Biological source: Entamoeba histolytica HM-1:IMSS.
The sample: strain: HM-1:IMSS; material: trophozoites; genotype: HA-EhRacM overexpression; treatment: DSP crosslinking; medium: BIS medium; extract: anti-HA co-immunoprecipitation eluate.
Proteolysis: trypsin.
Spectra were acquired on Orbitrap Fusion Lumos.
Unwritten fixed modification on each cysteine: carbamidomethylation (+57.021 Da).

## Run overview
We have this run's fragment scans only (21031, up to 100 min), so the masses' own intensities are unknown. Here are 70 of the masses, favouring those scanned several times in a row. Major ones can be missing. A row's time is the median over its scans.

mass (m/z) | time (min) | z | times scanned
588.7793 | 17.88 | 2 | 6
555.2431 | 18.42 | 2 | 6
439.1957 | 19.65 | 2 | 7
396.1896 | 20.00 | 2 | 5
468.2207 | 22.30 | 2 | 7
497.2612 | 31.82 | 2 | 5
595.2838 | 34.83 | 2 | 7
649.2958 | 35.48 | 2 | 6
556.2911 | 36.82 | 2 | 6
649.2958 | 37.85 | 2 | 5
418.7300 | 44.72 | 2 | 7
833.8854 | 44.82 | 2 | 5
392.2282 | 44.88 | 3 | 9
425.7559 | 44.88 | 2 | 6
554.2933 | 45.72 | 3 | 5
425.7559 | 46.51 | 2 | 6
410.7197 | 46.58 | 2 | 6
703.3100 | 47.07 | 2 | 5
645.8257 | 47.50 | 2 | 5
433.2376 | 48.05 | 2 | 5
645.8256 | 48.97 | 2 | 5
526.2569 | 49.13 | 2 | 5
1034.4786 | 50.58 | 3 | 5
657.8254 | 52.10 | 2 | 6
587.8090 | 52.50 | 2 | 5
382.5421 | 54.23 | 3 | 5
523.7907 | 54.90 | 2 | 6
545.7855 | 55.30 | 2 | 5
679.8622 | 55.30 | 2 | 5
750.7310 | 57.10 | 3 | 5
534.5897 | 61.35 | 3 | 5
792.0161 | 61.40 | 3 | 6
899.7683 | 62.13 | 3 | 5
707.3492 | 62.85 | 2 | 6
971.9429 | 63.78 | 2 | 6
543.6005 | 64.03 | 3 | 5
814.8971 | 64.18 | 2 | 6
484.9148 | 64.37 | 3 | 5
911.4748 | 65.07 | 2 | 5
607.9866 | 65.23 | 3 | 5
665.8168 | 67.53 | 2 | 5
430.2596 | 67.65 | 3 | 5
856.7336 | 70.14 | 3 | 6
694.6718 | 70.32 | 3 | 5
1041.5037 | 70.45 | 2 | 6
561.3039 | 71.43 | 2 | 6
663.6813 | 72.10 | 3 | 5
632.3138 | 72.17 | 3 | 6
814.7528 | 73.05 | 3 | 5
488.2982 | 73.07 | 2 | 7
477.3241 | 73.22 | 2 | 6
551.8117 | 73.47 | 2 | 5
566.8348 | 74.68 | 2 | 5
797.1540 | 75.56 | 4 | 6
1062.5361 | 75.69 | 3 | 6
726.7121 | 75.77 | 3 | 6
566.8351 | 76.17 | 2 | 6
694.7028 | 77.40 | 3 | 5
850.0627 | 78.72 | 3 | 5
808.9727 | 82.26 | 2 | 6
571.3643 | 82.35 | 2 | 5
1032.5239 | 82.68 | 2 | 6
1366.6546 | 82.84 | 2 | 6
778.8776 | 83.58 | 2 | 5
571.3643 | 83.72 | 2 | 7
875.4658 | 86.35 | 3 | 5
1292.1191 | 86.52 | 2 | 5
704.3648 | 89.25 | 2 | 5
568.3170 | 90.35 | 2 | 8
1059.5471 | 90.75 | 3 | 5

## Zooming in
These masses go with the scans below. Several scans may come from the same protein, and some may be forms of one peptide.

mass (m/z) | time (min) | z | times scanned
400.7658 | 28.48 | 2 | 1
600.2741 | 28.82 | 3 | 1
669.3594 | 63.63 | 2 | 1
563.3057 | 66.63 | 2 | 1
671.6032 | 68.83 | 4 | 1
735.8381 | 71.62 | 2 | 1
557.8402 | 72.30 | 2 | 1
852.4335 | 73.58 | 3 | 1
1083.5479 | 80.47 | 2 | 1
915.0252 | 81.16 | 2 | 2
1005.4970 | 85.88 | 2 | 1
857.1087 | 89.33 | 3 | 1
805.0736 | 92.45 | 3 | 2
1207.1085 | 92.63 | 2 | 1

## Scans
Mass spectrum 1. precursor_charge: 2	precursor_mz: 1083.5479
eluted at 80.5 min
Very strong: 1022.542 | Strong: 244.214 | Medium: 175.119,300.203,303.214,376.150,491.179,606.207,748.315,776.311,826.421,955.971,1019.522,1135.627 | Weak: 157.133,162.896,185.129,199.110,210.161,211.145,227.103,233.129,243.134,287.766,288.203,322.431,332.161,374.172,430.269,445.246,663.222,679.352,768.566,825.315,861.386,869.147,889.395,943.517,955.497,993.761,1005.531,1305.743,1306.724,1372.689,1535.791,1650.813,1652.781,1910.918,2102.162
Peak annotations: 175.12 y1 +R; 303.21 y2 +K; 679.35 y6; 826.42 y7 +F; 1022.54 y9 +PV; 1135.63 y10 +I; 1305.74 y12 +GL; 1535.79 y14 +DD; 1650.81 y15 +D; 1910.92 y17 +PY; 955.97 y17(2+); 185.13 b2 +AL; 157.13 a2; 211.15 internal IP; 332.16 internal APY; 376.15 internal PYD; 445.25 internal LAPY; 491.18 internal PYDD; 606.21 internal PYDDD; 663.22 internal PYDDDG
Proposed peptides:
  ALAPYDDDGLIPVFGFGDKR - confident

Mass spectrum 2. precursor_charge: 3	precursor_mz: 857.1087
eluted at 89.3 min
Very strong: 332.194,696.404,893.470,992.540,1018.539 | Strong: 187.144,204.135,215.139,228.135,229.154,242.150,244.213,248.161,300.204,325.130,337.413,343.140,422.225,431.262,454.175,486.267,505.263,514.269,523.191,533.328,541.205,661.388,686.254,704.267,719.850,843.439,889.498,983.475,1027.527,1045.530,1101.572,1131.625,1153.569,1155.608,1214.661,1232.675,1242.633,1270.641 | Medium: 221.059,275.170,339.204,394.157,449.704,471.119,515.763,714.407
Peak annotations: 248.16 y2 +TK; 533.33 y5 +TAL; 661.39 y6 +Q; 889.50 y8 +DL; 1018.54 y9 +E; 1131.63 y10 +L; 1232.68 y11 +T; 486.27 b4; 696.40 b6 +PI; 843.44 b7 +M(+15.99); 422.23 b7(2+); 1045.53 b9 +TT; 719.85 b12(2+) +YET; 1214.66 y11-H2O; 1027.53 b9-H2O; 514.27 b9-H2O(2+)
Proposed peptides:
  RLTDPIM(+15.99)TTYETLEDLQTALTK - confident

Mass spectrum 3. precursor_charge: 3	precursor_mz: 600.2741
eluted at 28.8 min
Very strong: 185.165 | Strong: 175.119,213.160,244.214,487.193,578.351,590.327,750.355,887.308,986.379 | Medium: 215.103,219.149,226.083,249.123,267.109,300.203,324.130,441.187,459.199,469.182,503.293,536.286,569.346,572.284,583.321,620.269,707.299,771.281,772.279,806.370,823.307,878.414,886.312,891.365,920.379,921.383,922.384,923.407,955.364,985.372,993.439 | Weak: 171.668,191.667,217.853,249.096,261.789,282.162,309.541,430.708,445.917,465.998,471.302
Peak annotations: 175.12 y1 +R; 503.29 y4 +TNL; 590.33 y5 +S; 750.36 y6 +C; 878.41 y7 +Q; 993.44 y8 +D; 620.27 b5; 707.30 b6 +S; 806.37 b7 +V; 430.71 y7-H2O(2+)
Proposed peptides:
  KM(+15.99)SQESVDQCSTNLR - confident

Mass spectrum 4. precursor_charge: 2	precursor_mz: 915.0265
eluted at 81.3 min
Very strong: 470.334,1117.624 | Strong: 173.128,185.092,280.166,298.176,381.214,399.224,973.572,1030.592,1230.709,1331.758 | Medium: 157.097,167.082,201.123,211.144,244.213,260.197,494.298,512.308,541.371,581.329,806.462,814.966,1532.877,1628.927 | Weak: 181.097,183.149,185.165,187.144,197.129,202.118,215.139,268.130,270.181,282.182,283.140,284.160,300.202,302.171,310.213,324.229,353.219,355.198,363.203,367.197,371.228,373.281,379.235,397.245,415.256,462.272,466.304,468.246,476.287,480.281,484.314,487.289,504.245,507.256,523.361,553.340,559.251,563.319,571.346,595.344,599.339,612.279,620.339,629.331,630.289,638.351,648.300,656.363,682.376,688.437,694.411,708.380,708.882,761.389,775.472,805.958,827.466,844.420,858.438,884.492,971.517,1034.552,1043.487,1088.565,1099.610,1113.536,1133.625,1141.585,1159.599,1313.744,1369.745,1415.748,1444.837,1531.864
Peak annotations: 260.20 y2 +IK; 373.28 y3 +L; 470.33 y4 +P; 541.37 y5 +A; 688.44 y6 +F; 775.47 y7 +S; 973.57 y9 +PT; 487.29 y9(2+); 1030.59 y10 +G; 1117.62 y11 +S; 1230.71 y12 +L; 1331.76 y13 +T; 1444.84 y14 +L; 1531.86 y15 +S; 1628.93 y16 +P; 814.97 y16(2+); 201.12 b2 +TV; 298.18 b3 +P; 599.34 b6 +SLT; 1099.61 y11-H2O; 1313.74 y13-H2O; 805.96 y16-H2O(2+); 280.17 b3-H2O; 367.20 b4-H2O; 480.28 b5-H2O; 581.33 b6-H2O; 694.41 b7-H2O; 173.13 a2; 270.18 a3; 571.35 a6; 157.10 internal PS-CO; 167.08 internal PS-H2O; 183.15 internal PL-CO; 185.09 internal PS; 187.14 internal LT-CO; 197.13 internal VP; 211.14 internal PL; 215.14 internal LT; 282.18 internal APL; 284.16 internal VPS; 302.17 internal SLT; 324.23 internal PLI; 355.20 internal LSGP; 397.25 internal VPSL; 399.22 internal PSLT; 415.26 internal SLTL; 504.25 internal PTSFA; 512.31 internal PSLTL; 806.46 y16-H2O(2+) iso1; 1532.88 y15 iso1
Proposed peptides:
  TVPSLTLSGPTSFAPLIK - confident

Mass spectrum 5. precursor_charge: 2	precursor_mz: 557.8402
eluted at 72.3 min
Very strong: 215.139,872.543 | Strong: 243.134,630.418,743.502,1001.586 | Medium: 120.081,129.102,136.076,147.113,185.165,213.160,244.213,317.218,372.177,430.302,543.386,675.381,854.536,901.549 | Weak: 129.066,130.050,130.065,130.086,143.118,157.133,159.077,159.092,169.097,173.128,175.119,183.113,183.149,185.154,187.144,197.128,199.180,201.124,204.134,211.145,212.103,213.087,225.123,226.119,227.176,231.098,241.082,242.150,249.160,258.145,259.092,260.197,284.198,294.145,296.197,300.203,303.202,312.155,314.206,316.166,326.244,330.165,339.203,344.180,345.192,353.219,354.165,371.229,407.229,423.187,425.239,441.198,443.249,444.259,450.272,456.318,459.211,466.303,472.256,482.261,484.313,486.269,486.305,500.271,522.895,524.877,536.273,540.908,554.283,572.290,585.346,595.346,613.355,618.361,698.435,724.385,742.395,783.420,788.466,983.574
Peak annotations: 147.11 y1 +K; 260.20 y2 +L; 317.22 y3 +G; 430.30 y4 +L; 543.39 y5 +L; 630.42 y6 +S; 743.50 y7 +I; 872.54 y8 +E; 1001.59 y9 +E; 243.13 b2 +IE; 372.18 b3 +E; 572.29 b5 +IS; 129.10 y1-H2O; 130.09 y1-NH3; 854.54 y8-H2O; 983.57 y9-H2O; 225.12 b2-H2O; 354.17 b3-H2O; 554.28 b5-H2O; 215.14 a2; 344.18 a3; 173.13 internal IS-CO; 183.11 internal IS-H2O; 199.18 internal LL-CO; 201.12 internal IS; 227.18 internal LL; 231.10 internal EE-CO; 241.08 internal EE-H2O; 259.09 internal EE; 284.20 internal LLG; 296.20 internal ISL-H2O; 312.16 internal EIS-H2O; 314.21 internal ISL; 330.17 internal EIS; 371.23 internal SLLG; 443.25 internal EISL; 459.21 internal EEIS
Proposed peptides:
  IEEISLLGLK - confident

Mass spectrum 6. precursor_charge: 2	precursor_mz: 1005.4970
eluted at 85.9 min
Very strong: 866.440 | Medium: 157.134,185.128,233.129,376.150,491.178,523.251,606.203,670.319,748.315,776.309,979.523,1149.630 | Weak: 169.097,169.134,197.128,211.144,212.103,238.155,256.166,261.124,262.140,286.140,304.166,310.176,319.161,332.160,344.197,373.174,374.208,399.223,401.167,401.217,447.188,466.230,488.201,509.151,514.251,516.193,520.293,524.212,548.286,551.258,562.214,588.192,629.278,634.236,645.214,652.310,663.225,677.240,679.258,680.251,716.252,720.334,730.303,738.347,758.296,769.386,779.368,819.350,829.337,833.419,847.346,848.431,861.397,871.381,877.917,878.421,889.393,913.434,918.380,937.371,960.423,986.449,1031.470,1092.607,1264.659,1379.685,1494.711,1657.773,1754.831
Relative to scan 1, the neutral mass is about 156.10 Da lighter. Shared peaks include scan 1's b2. Shifted by that mass: that scan's y6 to 523.25 (y5 here), y7 to 670.32 (y6 here), y9 to 866.44 (y8 here), y10 to 979.52 (y9 here), y12 to 1149.63 (y11 here).
Peak annotations: 262.14 y2 +DK; 319.16 y3 +G; 466.23 y4 +F; 523.25 y5 +G; 670.32 y6 +F; 769.39 y7 +V; 866.44 y8 +P; 979.52 y9 +I; 1092.61 y10 +L; 1149.63 y11 +G; 1264.66 y12 +D; 1379.69 y13 +D; 1494.71 y14 +D; 1657.77 y15 +Y; 1754.83 y16 +P; 877.92 y16(2+); 913.43 y17(2+) +A; 185.13 b2 +AL; 256.17 b3 +A; 918.38 b9; 1031.47 b10 +L; 652.31 y6-H2O; 848.43 y8-H2O; 238.16 b3-H2O; 157.13 a2; 169.10 internal AP; 169.13 internal PV-CO; 197.13 internal PV; 211.14 internal IP; 233.13 internal PY-CO; 261.12 internal PY; 286.14 internal DGL; 304.17 internal VFG; 332.16 internal APY; 344.20 internal PVF; 376.15 internal PYD; 399.22 internal DGLI; 401.17 internal DDGL; 401.22 internal PVFG; 447.19 internal APYD; 491.18 internal PYDD; 509.15 internal YDDD; 548.29 internal PVFGF; 606.20 internal PYDDD; 663.23 internal PYDDDG; 878.42 y16(2+) iso1
Proposed peptides:
  ALAPYDDDGLIPVFGFGDK - confident

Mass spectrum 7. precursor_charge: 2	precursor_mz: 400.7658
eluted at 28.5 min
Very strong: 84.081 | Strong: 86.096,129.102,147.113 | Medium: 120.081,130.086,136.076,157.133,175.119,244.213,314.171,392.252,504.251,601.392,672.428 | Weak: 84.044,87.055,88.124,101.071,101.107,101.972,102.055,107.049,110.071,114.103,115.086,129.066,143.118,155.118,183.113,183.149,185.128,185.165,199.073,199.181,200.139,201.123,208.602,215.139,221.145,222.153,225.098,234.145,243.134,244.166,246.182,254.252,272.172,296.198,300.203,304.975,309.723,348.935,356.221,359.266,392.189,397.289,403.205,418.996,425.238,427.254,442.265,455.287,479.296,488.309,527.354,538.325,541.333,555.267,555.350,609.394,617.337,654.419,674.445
Peak annotations: 147.11 y1 +K; 246.18 y2 +V; 359.27 y3 +I; 488.31 y4 +E; 601.39 y5 +I; 672.43 y6 +A; 200.14 b2 +KA; 442.27 b4 +IE; 555.35 b5 +I; 654.42 b6 +V; 129.10 y1-H2O; 130.09 y1-NH3; 183.11 b2-NH3; 296.20 b3-NH3; 425.24 b4-NH3; 538.33 b5-NH3; 101.11 a1; 527.35 a5; 392.25 prec-NH3(2+); 314.17 internal AIE; 356.22 internal IEI; 427.25 internal AIEI; 455.29 internal IEIV; 84.04 imm(E-H2O); 84.08 imm(K-NH3); 86.10 imm(L/I); 102.06 imm(E)
Proposed peptides:
  KAIEIVK - confident

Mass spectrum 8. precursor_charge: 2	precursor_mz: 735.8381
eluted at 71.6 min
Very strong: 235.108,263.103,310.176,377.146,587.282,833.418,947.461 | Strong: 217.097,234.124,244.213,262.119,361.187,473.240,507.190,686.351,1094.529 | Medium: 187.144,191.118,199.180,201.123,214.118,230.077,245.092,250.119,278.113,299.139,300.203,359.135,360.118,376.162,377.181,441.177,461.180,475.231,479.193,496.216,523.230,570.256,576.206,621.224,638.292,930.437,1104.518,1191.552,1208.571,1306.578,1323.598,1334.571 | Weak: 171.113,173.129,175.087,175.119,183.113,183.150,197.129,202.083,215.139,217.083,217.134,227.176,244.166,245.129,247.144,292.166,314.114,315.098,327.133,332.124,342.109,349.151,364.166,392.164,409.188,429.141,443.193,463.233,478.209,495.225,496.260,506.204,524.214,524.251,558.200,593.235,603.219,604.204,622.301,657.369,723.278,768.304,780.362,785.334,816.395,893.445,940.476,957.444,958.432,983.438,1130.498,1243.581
Peak annotations: 310.18 y2 +YK; 473.24 y3 +Y; 587.28 y4 +N; 686.35 y5 +V; 833.42 y6 +F; 947.46 y7 +N; 1094.53 y8 +F; 1208.57 y9 +N; 1323.60 y10 +D; 263.10 b2 +FD; 377.15 b3 +N; 524.21 b4 +F; 292.17 y2-H2O; 570.26 y4-NH3; 816.40 y6-NH3; 930.44 y7-NH3; 1191.55 y9-NH3; 245.09 b2-H2O; 359.14 b3-H2O; 360.12 b3-NH3; 506.20 b4-H2O; 507.19 b4-NH3; 621.22 b5-NH3; 768.30 b6-NH3; 235.11 a2; 349.15 a3; 496.22 a4; 202.08 internal DN-CO; 214.12 internal VN; 230.08 internal DN; 234.12 internal NF-CO; 247.14 internal FV; 250.12 internal NY-CO; 262.12 internal NF; 278.11 internal NY; 299.14 internal YY-CO; 327.13 internal YY; 361.19 internal NFV; 376.16 internal NFN; 377.18 internal VNY; 409.19 internal FNF; 441.18 internal NYY; 475.23 internal NFVN; 523.23 internal NFNF; 524.25 internal FVNY
Proposed peptides:
  FDNFNFVNYYK - confident

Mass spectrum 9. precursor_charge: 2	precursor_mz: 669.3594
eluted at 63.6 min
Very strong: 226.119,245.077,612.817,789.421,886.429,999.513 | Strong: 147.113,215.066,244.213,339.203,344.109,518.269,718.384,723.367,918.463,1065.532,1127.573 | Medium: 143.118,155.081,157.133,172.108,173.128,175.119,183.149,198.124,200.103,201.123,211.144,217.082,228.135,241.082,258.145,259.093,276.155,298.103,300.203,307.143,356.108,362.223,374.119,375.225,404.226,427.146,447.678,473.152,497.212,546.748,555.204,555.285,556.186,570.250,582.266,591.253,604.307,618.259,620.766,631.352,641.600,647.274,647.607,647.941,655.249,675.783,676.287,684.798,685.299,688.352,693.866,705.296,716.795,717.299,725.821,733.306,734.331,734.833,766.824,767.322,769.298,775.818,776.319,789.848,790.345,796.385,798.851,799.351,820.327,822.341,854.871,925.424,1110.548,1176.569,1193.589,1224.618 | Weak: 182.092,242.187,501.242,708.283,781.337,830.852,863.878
Peak annotations: 147.11 y1 +K; 276.16 y2 +E; 375.23 y3 +V; 723.37 y6 +SNF; 886.43 y7 +Y; 999.51 y8 +I; 1127.57 y9 +Q; 1224.62 y10 +P; 612.82 y10(2+); 211.14 b2 +IP; 339.20 b3 +Q; 258.15 y2-H2O; 1110.55 y9-NH3; 555.29 y9-H2O(2+); 604.31 y10-NH3(2+); 183.15 a2
Proposed peptides:
  IPQIYSNFVEK - confident
Another precursor seems to contribute: QADEELKQFEASLNTQR (3+), giving 175.12 y1; 200.10 b2; 404.23 y3; 518.27 y4; 631.35 y5; 718.38 y6; 789.42 y7; 918.46 y8; 1065.53 y9; 1193.59 y10

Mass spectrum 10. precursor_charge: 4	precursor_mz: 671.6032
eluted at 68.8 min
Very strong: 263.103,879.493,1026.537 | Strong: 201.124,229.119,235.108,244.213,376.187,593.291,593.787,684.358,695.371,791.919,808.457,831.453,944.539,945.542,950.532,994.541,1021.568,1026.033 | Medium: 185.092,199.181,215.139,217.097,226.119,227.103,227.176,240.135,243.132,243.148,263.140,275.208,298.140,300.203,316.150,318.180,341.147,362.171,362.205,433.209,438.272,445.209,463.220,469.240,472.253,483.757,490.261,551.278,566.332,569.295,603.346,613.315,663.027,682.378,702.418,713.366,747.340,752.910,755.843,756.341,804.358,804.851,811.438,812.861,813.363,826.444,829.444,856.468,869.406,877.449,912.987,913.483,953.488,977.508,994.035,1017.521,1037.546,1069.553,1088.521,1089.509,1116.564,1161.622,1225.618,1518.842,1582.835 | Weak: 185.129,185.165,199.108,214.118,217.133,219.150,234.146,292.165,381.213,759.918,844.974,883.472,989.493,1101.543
Peak annotations: 275.21 y2 +KK; 438.27 y3 +Y; 566.33 y4 +Q; 695.37 y5 +E; 808.46 y6 +I; 879.49 y7 +A; 950.53 y8 +A; 1021.57 y9 +A; 1225.62 y11 +GM(+15.99); 613.32 y11(2+); 1582.84 y14 +PFL; 791.92 y14(2+); 912.99 y16(2+) +NK; 977.51 y17(2+) +E; 1026.03 y18(2+) +P; 684.36 y18(3+); 1069.55 y19(2+) +S; 713.37 y19(3+); 318.18 b3 +AVF; 433.21 b4 +D; 1101.54 b10; 551.28 b10(2+); 1161.62 y11-CH4SO; 759.92 y14-CH4SO(2+); 994.04 y18-CH4SO(2+); 1017.52 y18-NH3(2+); 1037.55 y19-CH4SO(2+); 214.12 internal AAA; 298.14 internal DLS-H2O; 316.15 internal DLS; 341.15 internal PEN; 362.17 internal VFD; 376.19 internal FDL; 463.22 internal FDLS; 469.24 internal PENK; 913.48 y16(2+) iso1; 994.54 y18-CH4SO(2+) iso1; 1026.54 y18(2+) iso1
Proposed peptides:
  AVFDLSPENKPFLGM(+15.99)AAAIEQYKK - confident

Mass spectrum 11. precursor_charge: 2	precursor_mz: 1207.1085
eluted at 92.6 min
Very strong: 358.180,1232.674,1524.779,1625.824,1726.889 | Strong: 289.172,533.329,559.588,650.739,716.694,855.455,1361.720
Peak annotations: 533.33 y5; 1232.67 y11; 1361.72 y12 +E; 1524.78 y13 +Y; 1625.82 y14 +T; 1726.89 y15 +T; 358.18 internal PIM(+15.99)
Proposed peptides:
  LTDPIM(+15.99)TTYETLEDLQTALTK - probable

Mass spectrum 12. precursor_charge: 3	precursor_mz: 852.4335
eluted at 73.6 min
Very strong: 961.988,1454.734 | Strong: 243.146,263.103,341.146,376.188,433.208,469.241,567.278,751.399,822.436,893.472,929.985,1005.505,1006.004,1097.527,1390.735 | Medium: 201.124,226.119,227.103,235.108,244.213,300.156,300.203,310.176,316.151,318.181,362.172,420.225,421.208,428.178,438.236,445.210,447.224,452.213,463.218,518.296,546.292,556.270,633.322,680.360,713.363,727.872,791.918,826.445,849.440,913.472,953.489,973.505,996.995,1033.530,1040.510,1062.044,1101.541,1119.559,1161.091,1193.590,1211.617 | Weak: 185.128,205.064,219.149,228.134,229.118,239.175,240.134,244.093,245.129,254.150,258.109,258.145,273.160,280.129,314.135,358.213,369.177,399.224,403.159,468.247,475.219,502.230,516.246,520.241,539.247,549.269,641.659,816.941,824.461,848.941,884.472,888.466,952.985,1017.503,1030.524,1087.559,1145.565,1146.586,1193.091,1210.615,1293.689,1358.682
Against scan 10, this peptide measures about 128.11 Da lighter. Shared peaks include scan 10's b3 and b4. Shifted by that mass: that scan's y3 to 310.18 (y2 here), y4 to 438.24 (y3 here), y5 to 567.28 (y4 here), y6 to 680.36 (y5 here), y7 to 751.40 (y6 here).
Peak annotations: 310.18 y2 +YK; 438.24 y3 +Q; 567.28 y4 +E; 680.36 y5 +I; 751.40 y6 +A; 822.44 y7 +A; 893.47 y8 +A; 1040.51 y9 +M(+15.99); 1097.53 y10 +G; 549.27 y10(2+); 1210.62 y11 +L; 1454.73 y13 +PF; 727.87 y13(2+); 791.92 y14(2+) +K; 848.94 y15(2+) +N; 961.99 y17(2+) +PE; 1005.51 y18(2+) +S; 1062.04 y19(2+) +L; 1119.56 y20(2+) +D; 1193.09 y21(2+) +F; 318.18 b3 +AVF; 433.21 b4 +D; 546.29 b5 +L; 633.32 b6 +S; 420.23 y3-H2O; 421.21 y3-NH3; 1033.53 y10-CH4SO; 1193.59 y11-NH3; 1293.69 y12-CH4SO; 1390.74 y13-CH4SO; 816.94 y15-CH4SO(2+); 929.99 y17-CH4SO(2+); 952.99 y17-H2O(2+); 973.51 y18-CH4SO(2+); 997.00 y18-NH3(2+); 1087.56 y20-CH4SO(2+); 1161.09 y21-CH4SO(2+); 518.30 a5; 185.13 internal AI; 201.12 internal LS; 205.06 internal GM(+15.99); 227.10 internal PE; 229.12 internal DL; 235.11 internal FD-CO; 243.15 internal NK; 244.09 internal EN; 245.13 internal PF; 258.11 internal EQ; 263.10 internal FD; 314.14 internal SPE; 316.15 internal DLS; 341.15 internal PEN; 358.21 internal PFL; 362.17 internal VFD; 376.19 internal FDL; 428.18 internal SPEN; 463.22 internal FDLS; 469.24 internal PENK; 713.36 internal PENKPF; 849.44 y15(2+) iso1; 953.49 y17-H2O(2+) iso1; 1006.00 y18(2+) iso1; 1211.62 y11 iso1
Proposed peptides:
  AVFDLSPENKPFLGM(+15.99)AAAIEQYK - confident

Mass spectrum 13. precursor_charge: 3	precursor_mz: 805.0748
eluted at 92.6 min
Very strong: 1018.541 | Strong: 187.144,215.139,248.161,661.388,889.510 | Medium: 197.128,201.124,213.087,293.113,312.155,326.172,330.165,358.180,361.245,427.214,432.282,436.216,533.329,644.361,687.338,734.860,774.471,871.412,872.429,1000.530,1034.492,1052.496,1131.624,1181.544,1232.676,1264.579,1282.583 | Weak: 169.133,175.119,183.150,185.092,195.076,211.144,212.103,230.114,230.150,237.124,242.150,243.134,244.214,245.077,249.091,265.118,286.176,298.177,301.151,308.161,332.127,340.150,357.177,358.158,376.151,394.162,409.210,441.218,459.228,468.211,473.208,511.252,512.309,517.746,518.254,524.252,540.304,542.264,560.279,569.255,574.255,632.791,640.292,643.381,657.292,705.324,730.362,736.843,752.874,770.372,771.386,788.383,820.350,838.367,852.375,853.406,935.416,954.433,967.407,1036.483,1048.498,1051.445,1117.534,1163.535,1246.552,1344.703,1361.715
The same neutral mass as scan 11, in a different charge state and at about the same time. Recurring here: that scan's y5, y11 and y12.
Peak annotations: 248.16 y2 +TK; 361.25 y3 +L; 432.28 y4 +A; 533.33 y5 +T; 661.39 y6 +Q; 774.47 y7 +L; 1018.54 y9 +ED; 1131.62 y10 +L; 1232.68 y11 +T; 1361.72 y12 +E; 215.14 b2 +LT; 330.17 b3 +D; 427.21 b4 +P; 540.30 b5 +I; 687.34 b6 +M(+15.99); 788.38 b7 +T; 1052.50 b9 +TY; 1181.54 b10 +E; 1282.58 b11 +T; 230.15 y2-H2O; 643.38 y6-H2O; 644.36 y6-NH3; 1000.53 y9-H2O; 197.13 b2-H2O; 312.16 b3-H2O; 409.21 b4-H2O; 770.37 b7-H2O; 1034.49 b9-H2O; 1117.53 b10-CH4SO; 1163.54 b10-H2O; 1264.58 b11-H2O; 187.14 a2; 512.31 a5; 183.15 internal PI-CO; 185.09 internal DP-CO; 211.14 internal PI; 212.10 internal QT-H2O; 213.09 internal DP; 230.11 internal QT; 237.12 internal TY-CO; 242.15 internal LQ; 243.13 internal LE; 245.08 internal ED; 249.09 internal M(+15.99)T; 265.12 internal TY; 286.18 internal TAL; 293.11 internal YE; 301.15 internal QTA; 326.17 internal DPI; 340.15 internal LED-H2O; 357.18 internal DLQ; 358.16 internal LED; 358.18 internal PIM(+15.99); 376.15 internal TYE-H2O; 394.16 internal TYE; 459.23 internal PIM(+15.99)T; 473.21 internal DPIM(+15.99); 560.28 internal PIM(+15.99)TT
Proposed peptides:
  LTDPIM(+15.99)TTYETLEDLQTALTK - confident

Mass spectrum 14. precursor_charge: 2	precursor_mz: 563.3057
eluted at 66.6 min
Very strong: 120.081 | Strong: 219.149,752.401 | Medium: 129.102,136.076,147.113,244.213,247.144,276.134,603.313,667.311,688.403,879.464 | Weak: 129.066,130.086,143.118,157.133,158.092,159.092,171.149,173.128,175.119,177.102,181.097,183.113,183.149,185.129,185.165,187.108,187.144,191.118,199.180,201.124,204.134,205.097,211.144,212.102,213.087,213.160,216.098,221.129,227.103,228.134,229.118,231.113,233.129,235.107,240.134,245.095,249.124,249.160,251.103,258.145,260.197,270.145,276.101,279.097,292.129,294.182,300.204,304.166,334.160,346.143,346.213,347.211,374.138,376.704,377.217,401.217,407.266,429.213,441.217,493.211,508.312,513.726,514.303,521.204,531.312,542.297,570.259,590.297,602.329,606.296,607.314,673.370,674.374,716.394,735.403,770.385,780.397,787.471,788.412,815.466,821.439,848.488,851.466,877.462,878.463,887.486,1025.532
Peak annotations: 147.11 y1 +K; 294.18 y2 +F; 441.22 y3 +M(+15.99); 570.26 y4 +E; 667.31 y5 +P; 334.16 y5(2+); 780.40 y6 +L; 879.46 y7 +V; 247.14 b2 +FV; 346.21 b3 +V; 129.10 y1-H2O; 130.09 y1-NH3; 377.22 y3-CH4SO; 603.31 y5-CH4SO; 716.39 y6-CH4SO; 815.47 y7-CH4SO; 219.15 a2; 374.14 internal PEM(+15.99); 521.20 internal PEM(+15.99)F; 120.08 imm(F)
Proposed peptides:
  FVVLPEM(+15.99)FK - confident
Another precursor seems to contribute: AGFVPM(+15.99)TFLK (2+), giving 129.07 b2; 260.20 y2; 276.13 b3; 407.27 y3; 508.31 y4; 752.40 y6; 851.47 y7

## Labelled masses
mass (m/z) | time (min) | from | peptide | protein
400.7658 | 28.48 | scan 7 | KAIEIVK | Copine, putative (C4MBJ7)
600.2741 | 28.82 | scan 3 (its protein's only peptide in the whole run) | KM(+15.99)SQESVDQCSTNLR | VWFA domain-containing protein (B1N2W4) (rests on one peptide)
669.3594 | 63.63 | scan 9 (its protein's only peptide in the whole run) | IPQIYSNFVEK | Mannose-P-dolichol utilization defect 1 protein homolog (C4M7F6) (rests on one peptide)
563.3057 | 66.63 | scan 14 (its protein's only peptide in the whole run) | FVVLPEM(+15.99)FK | Small nuclear ribonucleoprotein Sm D3 (C4M3V1) (rests on one peptide)
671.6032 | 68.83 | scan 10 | AVFDLSPENKPFLGM(+15.99)AAAIEQYKK | Copine, putative (C4MBJ7)
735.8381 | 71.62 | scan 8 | FDNFNFVNYYK | Copine, putative (C4MBJ7)
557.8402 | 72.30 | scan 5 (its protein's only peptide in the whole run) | IEEISLLGLK | Selenoprotein F/M domain-containing protein (B1N3X3) (rests on one peptide)
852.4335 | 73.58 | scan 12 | AVFDLSPENKPFLGM(+15.99)AAAIEQYK | Copine, putative (C4MBJ7)
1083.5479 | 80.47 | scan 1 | ALAPYDDDGLIPVFGFGDKR | Copine, putative (C4MBJ7)
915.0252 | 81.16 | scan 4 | TVPSLTLSGPTSFAPLIK | Copine, putative (C4MBJ7)
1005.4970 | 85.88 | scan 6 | ALAPYDDDGLIPVFGFGDK | Copine, putative (C4MBJ7)
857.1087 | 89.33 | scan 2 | RLTDPIM(+15.99)TTYETLEDLQTALTK | Copine, putative (C4MBJ7)
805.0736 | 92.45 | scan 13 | LTDPIM(+15.99)TTYETLEDLQTALTK | Copine, putative (C4MBJ7)
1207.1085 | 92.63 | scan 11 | LTDPIM(+15.99)TTYETLEDLQTALTK | Copine, putative (C4MBJ7)

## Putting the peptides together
- Scans 1, 2, 4, 6, 7, 8, 10, 11, 12 and 13: 9 peptides of Copine, putative (EHI_163260, C4MBJ7). These scans cover residues 11-32, 83-102, 107-155 and 216-226 of its 262 residues.